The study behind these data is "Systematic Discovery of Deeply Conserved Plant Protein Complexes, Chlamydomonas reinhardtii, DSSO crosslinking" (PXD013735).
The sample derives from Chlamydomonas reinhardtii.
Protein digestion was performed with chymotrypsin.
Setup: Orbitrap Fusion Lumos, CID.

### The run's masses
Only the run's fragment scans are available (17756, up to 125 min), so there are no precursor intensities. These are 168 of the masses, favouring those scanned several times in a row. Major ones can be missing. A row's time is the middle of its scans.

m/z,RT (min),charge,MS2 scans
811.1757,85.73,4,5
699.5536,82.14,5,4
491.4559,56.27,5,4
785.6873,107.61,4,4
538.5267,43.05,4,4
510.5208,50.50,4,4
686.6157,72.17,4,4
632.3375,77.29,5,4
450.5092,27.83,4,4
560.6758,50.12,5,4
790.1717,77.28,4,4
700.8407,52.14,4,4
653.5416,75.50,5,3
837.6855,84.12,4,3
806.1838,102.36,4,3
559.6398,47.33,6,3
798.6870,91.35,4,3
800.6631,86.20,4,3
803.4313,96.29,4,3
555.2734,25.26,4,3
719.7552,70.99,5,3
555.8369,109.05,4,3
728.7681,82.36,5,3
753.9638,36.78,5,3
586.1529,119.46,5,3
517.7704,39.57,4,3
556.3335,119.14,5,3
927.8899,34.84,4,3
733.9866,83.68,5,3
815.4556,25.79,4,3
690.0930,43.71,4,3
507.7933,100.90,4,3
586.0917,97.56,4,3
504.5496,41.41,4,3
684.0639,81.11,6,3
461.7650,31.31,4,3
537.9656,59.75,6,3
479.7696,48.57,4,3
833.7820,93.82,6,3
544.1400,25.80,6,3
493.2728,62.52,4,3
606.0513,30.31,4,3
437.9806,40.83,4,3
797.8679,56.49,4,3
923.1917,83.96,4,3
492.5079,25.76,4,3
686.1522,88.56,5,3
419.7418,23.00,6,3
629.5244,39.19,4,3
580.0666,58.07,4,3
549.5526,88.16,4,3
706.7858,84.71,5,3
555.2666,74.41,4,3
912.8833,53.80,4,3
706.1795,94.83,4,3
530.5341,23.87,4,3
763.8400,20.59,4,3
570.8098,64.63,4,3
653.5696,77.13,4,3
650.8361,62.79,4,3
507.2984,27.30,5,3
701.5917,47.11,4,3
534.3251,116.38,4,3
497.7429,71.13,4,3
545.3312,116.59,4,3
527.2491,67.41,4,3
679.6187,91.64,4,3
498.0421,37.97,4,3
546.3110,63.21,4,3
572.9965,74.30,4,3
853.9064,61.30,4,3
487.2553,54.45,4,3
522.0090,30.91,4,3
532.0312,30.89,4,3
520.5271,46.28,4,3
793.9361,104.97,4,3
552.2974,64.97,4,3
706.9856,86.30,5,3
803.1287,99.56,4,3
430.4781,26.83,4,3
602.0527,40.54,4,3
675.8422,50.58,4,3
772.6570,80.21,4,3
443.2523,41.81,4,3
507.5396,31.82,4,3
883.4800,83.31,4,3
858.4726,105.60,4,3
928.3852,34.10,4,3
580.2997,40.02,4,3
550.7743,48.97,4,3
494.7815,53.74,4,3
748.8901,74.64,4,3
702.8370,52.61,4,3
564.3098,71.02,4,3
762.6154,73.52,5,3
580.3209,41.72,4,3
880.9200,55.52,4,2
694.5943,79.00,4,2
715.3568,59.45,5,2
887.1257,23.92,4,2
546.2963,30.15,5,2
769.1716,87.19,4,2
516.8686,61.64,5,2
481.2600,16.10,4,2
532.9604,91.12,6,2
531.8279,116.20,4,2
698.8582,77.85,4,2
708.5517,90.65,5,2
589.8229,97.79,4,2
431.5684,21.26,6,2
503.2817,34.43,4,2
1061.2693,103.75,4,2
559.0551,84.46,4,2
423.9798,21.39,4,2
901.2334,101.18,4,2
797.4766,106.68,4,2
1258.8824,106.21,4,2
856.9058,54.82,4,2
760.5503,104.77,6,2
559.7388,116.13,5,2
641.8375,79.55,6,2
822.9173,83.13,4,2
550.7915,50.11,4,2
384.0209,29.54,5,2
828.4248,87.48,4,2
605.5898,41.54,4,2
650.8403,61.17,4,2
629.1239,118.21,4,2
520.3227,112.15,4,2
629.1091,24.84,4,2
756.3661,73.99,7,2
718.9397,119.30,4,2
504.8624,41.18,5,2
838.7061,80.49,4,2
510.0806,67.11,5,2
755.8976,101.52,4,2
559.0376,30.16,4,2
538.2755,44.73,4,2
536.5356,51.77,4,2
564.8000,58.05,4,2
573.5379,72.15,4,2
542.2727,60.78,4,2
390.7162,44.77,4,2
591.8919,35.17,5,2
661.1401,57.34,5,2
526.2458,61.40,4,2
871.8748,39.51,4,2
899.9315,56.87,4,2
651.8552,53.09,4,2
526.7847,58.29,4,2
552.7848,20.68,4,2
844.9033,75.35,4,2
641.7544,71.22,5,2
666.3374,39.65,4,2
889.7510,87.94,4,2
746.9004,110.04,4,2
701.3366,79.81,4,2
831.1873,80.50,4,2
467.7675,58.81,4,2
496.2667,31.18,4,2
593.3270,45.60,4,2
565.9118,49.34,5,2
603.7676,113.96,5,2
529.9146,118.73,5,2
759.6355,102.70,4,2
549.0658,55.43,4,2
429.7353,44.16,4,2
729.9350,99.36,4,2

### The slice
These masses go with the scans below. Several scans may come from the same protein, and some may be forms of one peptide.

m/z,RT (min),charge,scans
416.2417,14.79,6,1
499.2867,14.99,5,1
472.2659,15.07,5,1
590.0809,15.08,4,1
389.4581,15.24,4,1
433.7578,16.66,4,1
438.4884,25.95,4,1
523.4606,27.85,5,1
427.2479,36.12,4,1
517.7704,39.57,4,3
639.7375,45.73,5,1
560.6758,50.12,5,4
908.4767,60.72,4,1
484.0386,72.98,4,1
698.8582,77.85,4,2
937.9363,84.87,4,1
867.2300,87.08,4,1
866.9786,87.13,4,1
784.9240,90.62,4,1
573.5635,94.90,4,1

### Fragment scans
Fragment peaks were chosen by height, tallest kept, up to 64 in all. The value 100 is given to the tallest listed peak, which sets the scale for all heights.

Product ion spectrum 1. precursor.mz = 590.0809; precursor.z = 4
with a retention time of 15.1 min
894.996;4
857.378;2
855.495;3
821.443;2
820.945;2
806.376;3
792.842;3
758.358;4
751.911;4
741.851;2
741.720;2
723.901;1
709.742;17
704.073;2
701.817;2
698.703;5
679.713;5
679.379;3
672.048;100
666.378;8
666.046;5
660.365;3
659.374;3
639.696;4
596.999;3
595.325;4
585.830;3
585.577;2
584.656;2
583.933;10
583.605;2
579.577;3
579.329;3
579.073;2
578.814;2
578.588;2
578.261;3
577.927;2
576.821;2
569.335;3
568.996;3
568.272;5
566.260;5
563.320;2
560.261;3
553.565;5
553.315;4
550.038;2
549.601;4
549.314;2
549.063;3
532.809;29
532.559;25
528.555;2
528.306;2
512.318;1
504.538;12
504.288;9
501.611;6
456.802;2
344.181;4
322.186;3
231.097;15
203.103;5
Ranked matches:
1. TEIPKTGKGQKASRPVNKDRF 0.90
From: Small nuclear ribonucleoprotein Sm D2 (CHLRE_10g453450v5, A8I074)
Assignments: 672.048 is y18+++; 532.809 is y19++++ isotope; 532.559 is y19++++; 709.742 is y19+++; 231.097 is b2; 504.538 is y18++++ isotope; 504.288 is y18++++; 501.611 is y13+++; 679.713 is b19+++ isotope; 203.103 is a2; 639.696 is y17+++; 344.181 is b3; 751.911 is y13++; 595.325 is y10++; 894.996 is y16++; 596.999 is y16+++; 855.495 is b8; 569.335 is b5; 322.186 is y2; 659.374 is y11++; 585.830 is prec-NH3++++; 679.379 is b19+++; 585.577 is prec-H2O++++; 563.320 is y15+++; 512.318 is internal-PKTGK

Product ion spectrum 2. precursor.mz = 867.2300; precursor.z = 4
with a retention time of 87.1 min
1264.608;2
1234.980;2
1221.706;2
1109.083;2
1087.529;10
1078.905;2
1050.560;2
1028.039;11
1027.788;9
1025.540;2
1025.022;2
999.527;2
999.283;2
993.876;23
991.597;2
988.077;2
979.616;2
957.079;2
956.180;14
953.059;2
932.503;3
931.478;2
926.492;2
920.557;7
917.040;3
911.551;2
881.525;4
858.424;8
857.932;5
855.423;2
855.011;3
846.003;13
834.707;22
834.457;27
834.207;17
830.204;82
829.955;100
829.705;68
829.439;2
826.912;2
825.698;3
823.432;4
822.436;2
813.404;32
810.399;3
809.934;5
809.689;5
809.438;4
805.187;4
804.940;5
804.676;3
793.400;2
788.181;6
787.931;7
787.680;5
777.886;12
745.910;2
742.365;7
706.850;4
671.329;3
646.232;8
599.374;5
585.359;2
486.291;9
Ranked matches:
1. RAVPAFADGQEQAAAAAPVARPAPTAPVLALPASVL at M+1 0.90
From: Uncharacterized protein (CHLRE_07g319950v5, A0A2K3DJ01)
Assignments: 813.404 is b17++; 993.876 is b31+++; 956.180 is b30+++; 777.886 is b16++; 486.291 is y5; 920.557 is y19++; 742.365 is b15++; 599.374 is y6; 706.850 is b14++; 671.329 is b13++; 932.503 is b29+++; 1025.022 is b21++; 829.439 is b26+++; 1109.083 is b23++; 1078.905 is b34+++; 911.551 is y19-H2O++; 979.616 is y10; 991.597 is y21++

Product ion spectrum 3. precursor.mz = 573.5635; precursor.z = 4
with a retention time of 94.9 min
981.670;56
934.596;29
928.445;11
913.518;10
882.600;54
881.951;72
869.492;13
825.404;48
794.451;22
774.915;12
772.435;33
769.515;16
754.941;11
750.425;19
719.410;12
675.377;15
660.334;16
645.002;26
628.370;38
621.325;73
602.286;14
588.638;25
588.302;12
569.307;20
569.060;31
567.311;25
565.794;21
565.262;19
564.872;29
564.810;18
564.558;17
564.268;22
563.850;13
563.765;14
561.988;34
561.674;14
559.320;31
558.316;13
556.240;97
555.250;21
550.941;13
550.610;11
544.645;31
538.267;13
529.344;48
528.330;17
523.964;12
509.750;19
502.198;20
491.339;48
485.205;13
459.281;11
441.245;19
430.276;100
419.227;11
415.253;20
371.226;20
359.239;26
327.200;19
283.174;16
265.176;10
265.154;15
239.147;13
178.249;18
Ranked matches:
1. SARTADYGTLEAAVDKLVAARL 0.90
From: ADP-ribosylglycohydrolase (CHLRE_11g477950v5, A0A2K3D8I0)
Assignments: 430.276 is y4; 621.325 is b18+++; 881.951 is b17++; 529.344 is y5; 825.404 is b16++; 628.370 is y12++; 569.060 is prec-H2O++++; 645.002 is b19+++; 359.239 is y3; 588.638 is b17+++ isotope; 569.307 is prec-NH3++++; 509.750 is b10-H2O++; 528.330 is y10++; 602.286 is b6; 563.850 is y11++; 550.941 is b16+++ isotope; 588.302 is b17+++; 550.610 is b16+++; 754.941 is y15-H2O++; 265.176 is y5++

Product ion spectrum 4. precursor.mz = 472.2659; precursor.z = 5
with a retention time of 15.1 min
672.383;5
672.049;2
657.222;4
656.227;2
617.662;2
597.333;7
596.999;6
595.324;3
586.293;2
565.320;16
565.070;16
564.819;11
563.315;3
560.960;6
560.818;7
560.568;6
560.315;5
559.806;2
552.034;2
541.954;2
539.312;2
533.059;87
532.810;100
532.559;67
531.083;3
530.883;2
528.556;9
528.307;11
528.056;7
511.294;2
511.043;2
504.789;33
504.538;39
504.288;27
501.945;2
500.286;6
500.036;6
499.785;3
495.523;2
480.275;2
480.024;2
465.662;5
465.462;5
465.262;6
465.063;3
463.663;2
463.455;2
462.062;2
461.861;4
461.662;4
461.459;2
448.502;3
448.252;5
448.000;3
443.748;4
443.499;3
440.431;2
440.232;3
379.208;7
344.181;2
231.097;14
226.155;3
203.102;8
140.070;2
The same neutral mass as scan 1, in a different charge state and at about the same time. The peaks in common include that scan's b2, b3, y10++, y15+++, y16+++ and y18+++.
Ranked matches:
1. TEIPKTGKGQKASRPVNKDRF 0.90
From: Small nuclear ribonucleoprotein Sm D2 (CHLRE_10g453450v5, A8I074)
Assignments: 231.097 is b2; 203.102 is a2; 597.333 is y16+++ isotope; 596.999 is y16+++; 448.252 is b9-NH3++; 672.383 is y18+++ isotope; 595.324 is y10++; 563.315 is y15+++; 672.049 is y18+++; 344.181 is b3; 559.806 is y9++

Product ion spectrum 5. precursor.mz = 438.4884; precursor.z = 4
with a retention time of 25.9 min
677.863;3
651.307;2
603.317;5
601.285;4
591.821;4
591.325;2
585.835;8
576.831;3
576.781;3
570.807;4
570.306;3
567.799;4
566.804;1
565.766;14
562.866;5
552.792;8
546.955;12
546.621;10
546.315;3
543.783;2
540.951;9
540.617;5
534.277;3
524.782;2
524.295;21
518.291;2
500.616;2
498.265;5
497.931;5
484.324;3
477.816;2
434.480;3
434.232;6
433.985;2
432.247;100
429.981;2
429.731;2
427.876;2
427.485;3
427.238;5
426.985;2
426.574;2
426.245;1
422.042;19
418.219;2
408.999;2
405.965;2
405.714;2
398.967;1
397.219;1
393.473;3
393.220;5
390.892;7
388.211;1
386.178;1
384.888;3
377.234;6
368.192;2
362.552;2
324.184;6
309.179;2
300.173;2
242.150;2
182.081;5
Ranked matches:
1. RNFKASAVTELHHQL 0.99
From: Fe-assimilating protein 1 (h43, Q9LD42)
Assignments: 540.951 is b14+++ isotope; 552.792 is b10++; 324.184 is y5++; 434.232 is prec-NH3++++; 498.265 is b13+++ isotope; 540.617 is b14+++; 497.931 is b13+++; 603.317 is y11++; 567.799 is y10++; 434.480 is prec-NH3++++ isotope; 534.277 is y4; 677.863 is b12++; 546.315 is b4; 433.985 is prec-H2O++++; 418.219 is b3; 309.179 is b5++; 242.150 is y2-H2O; 300.173 is b5-H2O++; 543.783 is b10-H2O++; 388.211 is b7++; 397.219 is y3

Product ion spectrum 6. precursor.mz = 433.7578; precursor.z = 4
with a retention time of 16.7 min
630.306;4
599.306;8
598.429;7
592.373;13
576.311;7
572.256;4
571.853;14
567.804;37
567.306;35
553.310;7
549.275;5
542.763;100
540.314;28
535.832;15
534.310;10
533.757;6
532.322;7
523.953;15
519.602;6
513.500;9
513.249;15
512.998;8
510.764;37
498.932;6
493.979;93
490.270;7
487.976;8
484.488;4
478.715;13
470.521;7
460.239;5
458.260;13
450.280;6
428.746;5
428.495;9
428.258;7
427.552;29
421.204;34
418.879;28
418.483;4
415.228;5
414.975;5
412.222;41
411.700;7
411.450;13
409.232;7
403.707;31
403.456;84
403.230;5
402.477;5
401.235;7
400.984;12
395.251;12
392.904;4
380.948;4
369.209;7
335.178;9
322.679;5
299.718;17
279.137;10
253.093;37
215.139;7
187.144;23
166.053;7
Ranked matches:
1. HDPAKLGKTGEPIKKL 0.90
From: Transcription regulator Pbf-2 (EZY18, A2PZC9)
Assignments: 493.979 is y14+++; 567.804 is b11++; 253.093 is b2; 299.718 is y5++; 535.832 is y10++; 592.373 is y11++; 395.251 is y11+++; 534.310 is b15+++; 598.429 is y5; 532.322 is y15+++; 322.679 is b6-H2O++; 549.275 is b5

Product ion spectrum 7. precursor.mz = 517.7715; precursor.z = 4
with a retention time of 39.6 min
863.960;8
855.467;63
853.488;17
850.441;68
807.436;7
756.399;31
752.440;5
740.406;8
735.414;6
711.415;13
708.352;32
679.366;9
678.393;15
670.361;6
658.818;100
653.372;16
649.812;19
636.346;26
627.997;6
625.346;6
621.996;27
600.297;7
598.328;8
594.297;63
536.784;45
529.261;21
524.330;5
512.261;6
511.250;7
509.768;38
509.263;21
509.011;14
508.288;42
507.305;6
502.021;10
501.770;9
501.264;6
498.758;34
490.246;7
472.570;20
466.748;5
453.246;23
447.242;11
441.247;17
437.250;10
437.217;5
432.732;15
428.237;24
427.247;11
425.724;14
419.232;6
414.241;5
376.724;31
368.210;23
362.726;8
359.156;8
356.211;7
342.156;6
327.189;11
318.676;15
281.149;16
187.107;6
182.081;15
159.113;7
Ranked matches:
1. KRPAAEVEDAKTM[Oxidation]IAVHW 0.99
From: Fe-assimilating protein 1 (h43, Q9LD42)
Assignments: 658.818 is y11++; 594.297 is y10++; 536.784 is y9++; 498.758 is b9++; 708.352 is y12++; 376.724 is b7++; 621.996 is b17+++; 636.346 is b6-NH3; 368.210 is b7-NH3++; 472.570 is y12+++; 649.812 is y11-H2O++; 441.247 is b8++; 653.372 is b6; 318.676 is b6-NH3++; 432.732 is b8-NH3++; 327.189 is b6++; 502.021 is prec-CH4SO++++ isotope; 501.770 is prec-CH4SO++++; 598.328 is b11++; 863.960 is b16++; 490.246 is b9-NH3++; 512.261 is y4; 501.264 is y8++; 735.414 is b7-NH3; 507.305 is b5-NH3; 342.156 is y2; 625.346 is y5; 752.440 is b7; 437.217 is y7++; 524.330 is b5

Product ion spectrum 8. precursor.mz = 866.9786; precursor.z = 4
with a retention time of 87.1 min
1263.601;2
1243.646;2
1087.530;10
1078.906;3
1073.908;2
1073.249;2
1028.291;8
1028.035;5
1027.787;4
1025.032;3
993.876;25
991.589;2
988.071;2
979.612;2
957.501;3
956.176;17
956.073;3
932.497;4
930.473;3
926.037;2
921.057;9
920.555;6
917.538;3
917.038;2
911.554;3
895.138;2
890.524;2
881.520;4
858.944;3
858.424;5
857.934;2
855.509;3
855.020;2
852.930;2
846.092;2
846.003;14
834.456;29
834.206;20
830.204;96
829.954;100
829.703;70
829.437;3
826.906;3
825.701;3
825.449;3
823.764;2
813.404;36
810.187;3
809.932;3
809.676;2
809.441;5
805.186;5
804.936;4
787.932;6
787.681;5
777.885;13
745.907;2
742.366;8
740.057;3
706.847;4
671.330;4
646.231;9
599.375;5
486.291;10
Ranked matches:
1. RAVPAFADGQEQAAAAAPVARPAPTAPVLALPASVL 0.90
From: Uncharacterized protein (CHLRE_07g319950v5, A0A2K3DJ01)
Assignments: 813.404 is b17++; 993.876 is b31+++; 956.176 is b30+++; 777.885 is b16++; 486.291 is y5; 921.057 is y19++ isotope; 742.366 is b15++; 920.555 is y19++; 599.375 is y6; 671.330 is b13++; 932.497 is b29+++; 706.847 is b14++; 911.554 is y19-H2O++; 829.437 is b26+++; 1025.032 is b21++; 956.073 is y20++; 1078.906 is b34+++; 979.612 is y10; 852.930 is b18-H2O++; 1243.646 is b26++; 991.589 is y21++

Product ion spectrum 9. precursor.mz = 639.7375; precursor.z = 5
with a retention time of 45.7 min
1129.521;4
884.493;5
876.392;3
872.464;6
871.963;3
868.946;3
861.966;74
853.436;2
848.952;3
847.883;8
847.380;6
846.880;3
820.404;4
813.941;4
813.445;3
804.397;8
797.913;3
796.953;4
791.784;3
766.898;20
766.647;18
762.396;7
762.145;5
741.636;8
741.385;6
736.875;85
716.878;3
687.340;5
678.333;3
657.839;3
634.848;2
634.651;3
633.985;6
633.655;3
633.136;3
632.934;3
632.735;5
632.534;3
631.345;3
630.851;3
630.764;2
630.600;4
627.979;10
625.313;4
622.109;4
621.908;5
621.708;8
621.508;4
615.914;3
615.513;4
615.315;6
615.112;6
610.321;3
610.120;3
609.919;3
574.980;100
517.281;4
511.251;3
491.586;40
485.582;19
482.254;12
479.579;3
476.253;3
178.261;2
Ranked matches:
1. SAVREERKASDGSVPGFGQLHPRTQGITTL 0.60
From: Protoporphyrinogen oxidase (Ppx1, Q9T0P9), if the peptide is right
Assignments: 574.980 is y16+++; 736.875 is b14++; 861.966 is y16++; 491.586 is b14+++; 615.315 is b11++; 687.340 is b13++; 813.941 is y15++ isotope; 813.445 is y15++; 678.333 is b13-H2O++

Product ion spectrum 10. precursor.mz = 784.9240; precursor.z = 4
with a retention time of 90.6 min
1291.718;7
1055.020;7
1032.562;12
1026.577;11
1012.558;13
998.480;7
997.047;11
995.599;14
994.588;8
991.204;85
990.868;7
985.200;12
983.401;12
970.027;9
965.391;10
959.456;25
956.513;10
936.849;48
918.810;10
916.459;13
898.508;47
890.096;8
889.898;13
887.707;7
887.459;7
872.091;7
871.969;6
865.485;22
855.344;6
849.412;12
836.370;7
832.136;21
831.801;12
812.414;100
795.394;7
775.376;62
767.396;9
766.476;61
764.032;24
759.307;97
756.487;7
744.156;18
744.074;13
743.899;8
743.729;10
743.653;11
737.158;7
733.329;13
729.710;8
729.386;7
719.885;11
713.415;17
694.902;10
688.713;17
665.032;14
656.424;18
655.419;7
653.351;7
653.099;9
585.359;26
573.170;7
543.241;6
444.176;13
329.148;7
Ranked matches: unknown

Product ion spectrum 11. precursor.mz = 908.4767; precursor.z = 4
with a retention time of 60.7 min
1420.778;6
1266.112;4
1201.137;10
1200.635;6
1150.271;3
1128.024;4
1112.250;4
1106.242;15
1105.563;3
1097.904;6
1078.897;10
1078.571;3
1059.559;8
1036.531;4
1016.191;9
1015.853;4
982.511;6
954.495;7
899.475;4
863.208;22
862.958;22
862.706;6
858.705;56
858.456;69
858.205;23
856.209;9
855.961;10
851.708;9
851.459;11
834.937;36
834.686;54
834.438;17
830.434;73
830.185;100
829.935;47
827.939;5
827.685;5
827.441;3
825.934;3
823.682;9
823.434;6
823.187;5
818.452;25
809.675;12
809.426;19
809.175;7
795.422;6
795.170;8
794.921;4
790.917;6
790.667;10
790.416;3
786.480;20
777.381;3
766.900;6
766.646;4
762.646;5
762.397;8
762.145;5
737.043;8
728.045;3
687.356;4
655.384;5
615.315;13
Ranked matches:
1. SAVREERKASDGSVPGFGQLHPRTQGITTLGTIY at M+2 0.60
From: Protoporphyrinogen oxidase (Ppx1, Q9T0P9), if the peptide is right
Assignments: 615.315 is b11++; 1201.137 is y23++ isotope; 1078.897 is b31+++ isotope; 737.043 is b21+++; 1059.559 is b30+++; 954.495 is b27+++; 1200.635 is y23++; 1420.778 is y13; 827.939 is y15-NH3++ isotope; 1036.531 is b20++; 1112.250 is b32+++; 1078.571 is b31+++; 827.441 is y15-NH3++

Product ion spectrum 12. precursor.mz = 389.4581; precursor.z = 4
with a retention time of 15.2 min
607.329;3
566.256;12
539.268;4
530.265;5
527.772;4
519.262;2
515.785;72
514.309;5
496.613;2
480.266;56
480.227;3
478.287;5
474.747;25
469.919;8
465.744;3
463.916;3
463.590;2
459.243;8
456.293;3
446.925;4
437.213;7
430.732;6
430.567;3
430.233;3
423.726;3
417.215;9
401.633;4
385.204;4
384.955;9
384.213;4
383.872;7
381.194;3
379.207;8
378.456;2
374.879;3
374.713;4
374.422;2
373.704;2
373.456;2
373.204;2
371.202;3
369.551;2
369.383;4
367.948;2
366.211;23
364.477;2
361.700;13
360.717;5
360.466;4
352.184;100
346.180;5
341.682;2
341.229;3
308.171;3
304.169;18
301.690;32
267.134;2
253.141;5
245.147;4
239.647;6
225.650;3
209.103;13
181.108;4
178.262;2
Ranked matches:
1. RALHEPEGRNKTF 0.99
From: NAD(P)-binding domain-containing protein (CHLRE_13g578650v5, A0A2K3D072)
Assignments: 474.747 is y8++; 304.169 is b5++; 361.700 is y6++; 384.955 is prec-H2O++++; 417.215 is b7++; 437.213 is b8-NH3++; 239.647 is b4++; 530.265 is y9-H2O++; 478.287 is b4; 385.204 is prec-NH3++++; 539.268 is y9++; 607.329 is b5; 430.233 is b11+++; 430.567 is b11+++ isotope; 465.744 is y8-H2O++; 341.229 is b3; 463.916 is b12+++; 267.134 is y2

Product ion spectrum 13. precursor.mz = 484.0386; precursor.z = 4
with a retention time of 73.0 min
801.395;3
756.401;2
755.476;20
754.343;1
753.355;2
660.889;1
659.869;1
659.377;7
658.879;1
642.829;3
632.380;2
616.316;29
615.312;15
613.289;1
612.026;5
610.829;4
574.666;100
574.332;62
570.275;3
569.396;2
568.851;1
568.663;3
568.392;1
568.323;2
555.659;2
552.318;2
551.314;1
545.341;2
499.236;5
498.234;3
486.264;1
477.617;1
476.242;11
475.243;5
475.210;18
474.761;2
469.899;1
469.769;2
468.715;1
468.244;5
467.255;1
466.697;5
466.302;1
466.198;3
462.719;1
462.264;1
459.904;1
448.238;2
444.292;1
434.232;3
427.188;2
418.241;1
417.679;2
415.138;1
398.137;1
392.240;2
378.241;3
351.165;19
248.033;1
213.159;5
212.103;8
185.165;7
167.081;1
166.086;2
Ranked matches:
1. VIGTSTKVSLPKLDLSKF 0.60
From: Uncharacterized protein (CHLRE_01g011000v5, A8HP90), if the peptide is right
Assignments: 574.332 is y10++; 185.165 is a2; 612.026 is y17+++; 213.159 is b2; 166.086 is y1

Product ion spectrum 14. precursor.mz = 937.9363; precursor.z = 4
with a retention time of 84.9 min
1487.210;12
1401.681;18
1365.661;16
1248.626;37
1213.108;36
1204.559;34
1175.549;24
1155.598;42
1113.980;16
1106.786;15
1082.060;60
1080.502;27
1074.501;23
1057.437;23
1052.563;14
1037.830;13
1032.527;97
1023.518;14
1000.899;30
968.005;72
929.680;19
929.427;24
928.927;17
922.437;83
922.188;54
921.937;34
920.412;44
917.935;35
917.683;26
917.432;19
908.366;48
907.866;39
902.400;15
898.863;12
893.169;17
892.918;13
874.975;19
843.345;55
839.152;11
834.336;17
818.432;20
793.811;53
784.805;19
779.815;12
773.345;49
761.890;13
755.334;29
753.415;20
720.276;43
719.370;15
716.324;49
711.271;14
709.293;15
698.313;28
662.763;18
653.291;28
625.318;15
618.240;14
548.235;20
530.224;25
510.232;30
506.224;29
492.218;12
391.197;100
Ranked matches:
1. HSVADEHGDASM[Oxidation]ADFVEGELLNEQVEAVKKVSEY 0.99
From: Ferritin (Fer1, Q8LRU1)
Assignments: 1032.527 is y18++; 922.437 is prec-CH4SO++++ 2nd isotope; 968.005 is y17++; 1082.060 is y19++; 843.345 is b16++; 922.188 is prec-CH4SO++++ isotope; 793.811 is b15++; 908.366 is b17++ isotope; 720.276 is b14++; 1155.598 is y20++; 907.866 is b17++; 1248.626 is y22++; 1213.108 is y21++; 921.937 is prec-CH4SO++++; 1204.559 is y33+++; 510.232 is b5; 1000.899 is b19++; 1080.502 is y29+++; 1175.549 is y32+++; 1057.437 is b20++; 818.432 is y14++; 753.415 is y6; 784.805 is b15-H2O++; 874.975 is y15++; 662.763 is b13++; 834.336 is b16-H2O++; 1365.661 is y24++; 1113.980 is b21++; 625.318 is y5; 1023.518 is y18-H2O++; 711.271 is b14-H2O++; 618.240 is b12-H2O++; 1052.563 is y9; 761.890 is y13++; 492.218 is b5-H2O; 1487.210 is y27++; 898.863 is b17-H2O++

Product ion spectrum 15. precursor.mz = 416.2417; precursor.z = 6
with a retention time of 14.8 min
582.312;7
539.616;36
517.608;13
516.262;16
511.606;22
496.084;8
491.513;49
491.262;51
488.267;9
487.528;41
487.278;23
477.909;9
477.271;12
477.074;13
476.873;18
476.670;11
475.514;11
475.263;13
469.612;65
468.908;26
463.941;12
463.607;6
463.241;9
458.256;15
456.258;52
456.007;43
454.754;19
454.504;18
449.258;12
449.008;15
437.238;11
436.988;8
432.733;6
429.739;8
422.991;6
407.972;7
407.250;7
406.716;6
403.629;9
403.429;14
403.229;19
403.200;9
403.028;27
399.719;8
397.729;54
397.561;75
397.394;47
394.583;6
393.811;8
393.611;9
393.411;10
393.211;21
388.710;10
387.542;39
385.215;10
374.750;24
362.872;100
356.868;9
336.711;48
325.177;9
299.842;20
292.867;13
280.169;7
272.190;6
Ranked matches: unknown

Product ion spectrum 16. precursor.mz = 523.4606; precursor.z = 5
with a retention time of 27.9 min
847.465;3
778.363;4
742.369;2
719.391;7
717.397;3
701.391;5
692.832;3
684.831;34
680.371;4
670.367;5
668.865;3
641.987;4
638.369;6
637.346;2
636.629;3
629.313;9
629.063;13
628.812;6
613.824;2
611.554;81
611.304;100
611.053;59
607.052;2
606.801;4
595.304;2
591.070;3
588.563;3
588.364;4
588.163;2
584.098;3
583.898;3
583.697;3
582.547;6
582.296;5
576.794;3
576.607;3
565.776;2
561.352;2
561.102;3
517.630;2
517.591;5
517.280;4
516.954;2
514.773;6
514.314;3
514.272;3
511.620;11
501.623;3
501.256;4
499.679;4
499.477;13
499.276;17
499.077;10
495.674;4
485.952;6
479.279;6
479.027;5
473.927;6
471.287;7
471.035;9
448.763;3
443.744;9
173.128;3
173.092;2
Ranked matches:
1. TADAAAAC[Carbamidomethyl]KRPAAEVEDAKTM[Oxidation]IAVH 0.55
From: Fe-assimilating protein 1 (h43, Q9LD42), if the peptide is right
Assignments: 443.744 is y8++; 606.801 is y11-NH3++; 501.256 is y9++; 692.832 is b14++; 576.607 is b17+++; 742.369 is b15++; 565.776 is y10++; 173.092 is b2

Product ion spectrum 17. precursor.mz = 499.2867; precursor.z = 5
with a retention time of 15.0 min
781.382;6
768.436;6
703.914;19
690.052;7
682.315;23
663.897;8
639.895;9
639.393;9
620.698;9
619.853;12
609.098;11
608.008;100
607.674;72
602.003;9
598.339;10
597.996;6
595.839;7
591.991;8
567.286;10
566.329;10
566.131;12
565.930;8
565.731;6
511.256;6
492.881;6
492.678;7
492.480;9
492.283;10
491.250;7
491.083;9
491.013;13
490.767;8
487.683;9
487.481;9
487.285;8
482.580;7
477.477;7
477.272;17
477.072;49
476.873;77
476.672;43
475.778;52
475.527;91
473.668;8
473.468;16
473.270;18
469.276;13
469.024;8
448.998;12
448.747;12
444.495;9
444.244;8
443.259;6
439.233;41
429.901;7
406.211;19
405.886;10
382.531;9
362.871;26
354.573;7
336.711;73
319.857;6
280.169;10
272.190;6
Ranked matches:
1. RRLPPKKGKSEEEREERRVL 0.40
From: Sm protein B (CHLRE_14g611150v5, A0A2K3CX88), if the peptide is right
Assignments: 608.008 is b15+++ isotope; 336.711 is y5++; 607.674 is b15+++; 362.871 is y8+++; 703.914 is b12++; 405.886 is y9+++; 639.895 is b11++ isotope; 639.393 is b11++; 354.573 is b9+++; 272.190 is y4++; 768.436 is b13++; 319.857 is y7+++

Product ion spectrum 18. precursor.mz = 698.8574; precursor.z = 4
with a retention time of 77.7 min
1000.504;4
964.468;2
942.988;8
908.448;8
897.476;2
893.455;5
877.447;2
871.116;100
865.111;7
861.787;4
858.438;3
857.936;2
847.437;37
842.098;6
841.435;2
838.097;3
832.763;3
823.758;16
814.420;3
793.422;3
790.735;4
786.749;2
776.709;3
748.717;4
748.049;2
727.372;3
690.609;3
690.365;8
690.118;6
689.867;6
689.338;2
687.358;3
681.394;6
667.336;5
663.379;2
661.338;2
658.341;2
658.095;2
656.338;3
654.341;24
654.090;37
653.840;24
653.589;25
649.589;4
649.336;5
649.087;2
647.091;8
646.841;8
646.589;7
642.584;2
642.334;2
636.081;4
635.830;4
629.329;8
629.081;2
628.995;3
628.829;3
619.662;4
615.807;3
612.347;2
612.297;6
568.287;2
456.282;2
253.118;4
Ranked matches:
1. DSEKVLKDLQEKWDAVDNKGAVAAY 0.90
From: Cyanobacterial aminoacyl-tRNA synthetase CAAD domain-containing protein (CHLRE_05g233950v5, A0A2K3DRS1)
Assignments: 871.116 is b24+++; 847.437 is b23+++; 654.341 is b6-H2O; 823.758 is b22+++; 908.448 is y9; 942.988 is b16++; 893.455 is b15++; 667.336 is b17+++; 1000.504 is b17++; 790.735 is b21+++; 253.118 is y2; 628.995 is b16+++; 858.438 is b14++ isotope; 793.422 is y8; 857.936 is b14++; 748.049 is b19+++; 456.282 is internal-VLKD

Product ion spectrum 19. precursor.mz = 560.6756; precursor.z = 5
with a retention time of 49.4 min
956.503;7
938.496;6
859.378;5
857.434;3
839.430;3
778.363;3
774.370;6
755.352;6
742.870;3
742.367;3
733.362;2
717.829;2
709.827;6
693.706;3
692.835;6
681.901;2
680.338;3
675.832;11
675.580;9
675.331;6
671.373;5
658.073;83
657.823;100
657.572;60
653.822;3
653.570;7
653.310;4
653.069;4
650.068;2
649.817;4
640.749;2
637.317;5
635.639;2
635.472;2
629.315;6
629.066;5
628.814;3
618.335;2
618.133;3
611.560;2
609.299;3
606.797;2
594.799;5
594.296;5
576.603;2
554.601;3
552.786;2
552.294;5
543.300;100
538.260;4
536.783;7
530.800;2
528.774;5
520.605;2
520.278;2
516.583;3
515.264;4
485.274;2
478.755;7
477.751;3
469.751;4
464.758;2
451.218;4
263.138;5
Ranked matches: none found

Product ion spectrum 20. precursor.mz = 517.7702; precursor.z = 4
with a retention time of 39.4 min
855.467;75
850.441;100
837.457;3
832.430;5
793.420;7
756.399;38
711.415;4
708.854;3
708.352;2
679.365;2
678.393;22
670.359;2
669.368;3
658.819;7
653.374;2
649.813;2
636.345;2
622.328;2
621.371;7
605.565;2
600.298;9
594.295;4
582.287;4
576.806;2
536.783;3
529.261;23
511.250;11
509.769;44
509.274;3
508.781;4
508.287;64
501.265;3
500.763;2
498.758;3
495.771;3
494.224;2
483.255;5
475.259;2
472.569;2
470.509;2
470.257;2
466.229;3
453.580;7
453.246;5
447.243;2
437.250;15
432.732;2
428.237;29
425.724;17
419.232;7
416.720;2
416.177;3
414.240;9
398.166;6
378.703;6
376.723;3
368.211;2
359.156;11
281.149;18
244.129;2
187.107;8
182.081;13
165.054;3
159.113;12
The same precursor as scan 7 and at about the same time. Shared peaks include scan 7's b7++, b9++, y8++, y9++, y10++, y11++, y12++ and y12+++.
Ranked matches:
1. KRPAAEVEDAKTM[Oxidation]IAVHW 0.75
From: Fe-assimilating protein 1 (h43, Q9LD42), if the peptide is right
Assignments: 658.819 is y11++; 594.295 is y10++; 536.783 is y9++; 708.854 is y12++ isotope; 501.265 is y8++; 376.723 is b7++; 498.758 is b9++; 472.569 is y12+++; 708.352 is y12++; 636.345 is b6-NH3; 368.211 is b7-NH3++; 432.732 is b8-NH3++; 653.374 is b6; 649.813 is y11-H2O++

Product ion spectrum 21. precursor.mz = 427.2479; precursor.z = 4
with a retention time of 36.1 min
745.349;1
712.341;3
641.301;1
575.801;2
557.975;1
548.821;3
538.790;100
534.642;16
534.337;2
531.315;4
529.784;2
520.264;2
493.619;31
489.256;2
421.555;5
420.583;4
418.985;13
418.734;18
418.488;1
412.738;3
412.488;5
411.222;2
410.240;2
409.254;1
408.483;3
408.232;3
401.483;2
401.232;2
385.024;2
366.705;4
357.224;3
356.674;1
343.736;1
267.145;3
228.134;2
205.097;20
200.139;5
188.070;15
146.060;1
Ranked matches:
1. NLGHLEQLDKARKAL 0.45
From: Protoporphyrinogen oxidase (Ppx1, Q9T0P9), if the peptide is right
Assignments: 493.619 is y13+++; 200.139 is a2; 531.315 is y14+++; 267.145 is b3-H2O; 228.134 is b2; 343.736 is y6++

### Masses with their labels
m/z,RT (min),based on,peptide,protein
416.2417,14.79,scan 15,unlabelled,-
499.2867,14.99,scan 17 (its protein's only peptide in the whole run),RRLPPKKGKSEEEREERRVL (only a guess),"Sm protein B (A0A2K3CX88), if the peptide is right (rests on one peptide)"
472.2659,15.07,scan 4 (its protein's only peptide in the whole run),TEIPKTGKGQKASRPVNKDRF,Small nuclear ribonucleoprotein Sm D2 (A8I074) (rests on one peptide)
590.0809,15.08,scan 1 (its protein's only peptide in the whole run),TEIPKTGKGQKASRPVNKDRF,Small nuclear ribonucleoprotein Sm D2 (A8I074) (rests on one peptide)
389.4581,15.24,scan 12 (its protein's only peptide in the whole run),RALHEPEGRNKTF,NAD(P)-binding domain-containing protein (A0A2K3D072) (rests on one peptide)
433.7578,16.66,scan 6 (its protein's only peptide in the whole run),HDPAKLGKTGEPIKKL,EZY18 (rests on one peptide)
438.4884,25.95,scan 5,RNFKASAVTELHHQL,h43
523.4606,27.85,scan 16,TADAAAAC[Carbamidomethyl]KRPAAEVEDAKTM[Oxidation]IAVH (uncertain),"h43, if the peptide is right"
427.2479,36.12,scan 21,NLGHLEQLDKARKAL (only a guess),"Ppx1, if the peptide is right"
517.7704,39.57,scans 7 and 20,KRPAAEVEDAKTM[Oxidation]IAVHW,h43
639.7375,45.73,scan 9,SAVREERKASDGSVPGFGQLHPRTQGITTL (uncertain),"Ppx1, if the peptide is right"
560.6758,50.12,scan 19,unlabelled,-
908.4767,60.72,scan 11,SAVREERKASDGSVPGFGQLHPRTQGITTLGTIY at M+2 (uncertain),"Ppx1, if the peptide is right"
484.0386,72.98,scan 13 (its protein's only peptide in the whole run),VIGTSTKVSLPKLDLSKF (uncertain),"Uncharacterized protein (A8HP90), if the peptide is right (rests on one peptide)"
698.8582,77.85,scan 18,DSEKVLKDLQEKWDAVDNKGAVAAY,Cyanobacterial aminoacyl-tRNA synthetase CAAD domain-containing protein (A0A2K3DRS1)
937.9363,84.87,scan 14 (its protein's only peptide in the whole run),HSVADEHGDASM[Oxidation]ADFVEGELLNEQVEAVKKVSEY,Fer1 (rests on one peptide)
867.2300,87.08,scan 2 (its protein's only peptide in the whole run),RAVPAFADGQEQAAAAAPVARPAPTAPVLALPASVL at M+1,Uncharacterized protein (A0A2K3DJ01) (rests on one peptide)
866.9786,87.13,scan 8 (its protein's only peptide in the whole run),RAVPAFADGQEQAAAAAPVARPAPTAPVLALPASVL,Uncharacterized protein (A0A2K3DJ01) (rests on one peptide)
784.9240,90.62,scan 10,unlabelled,-
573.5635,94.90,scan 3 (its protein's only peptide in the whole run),SARTADYGTLEAAVDKLVAARL,ADP-ribosylglycohydrolase (A0A2K3D8I0) (rests on one peptide)

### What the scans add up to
- Scans 5 and 7: 2 peptides of Fe-assimilating protein 1 (h43, Q9LD42). These scans cover residues 270-287 and 297-311 of its 362 residues. Scans 16 and 20 may belong here too.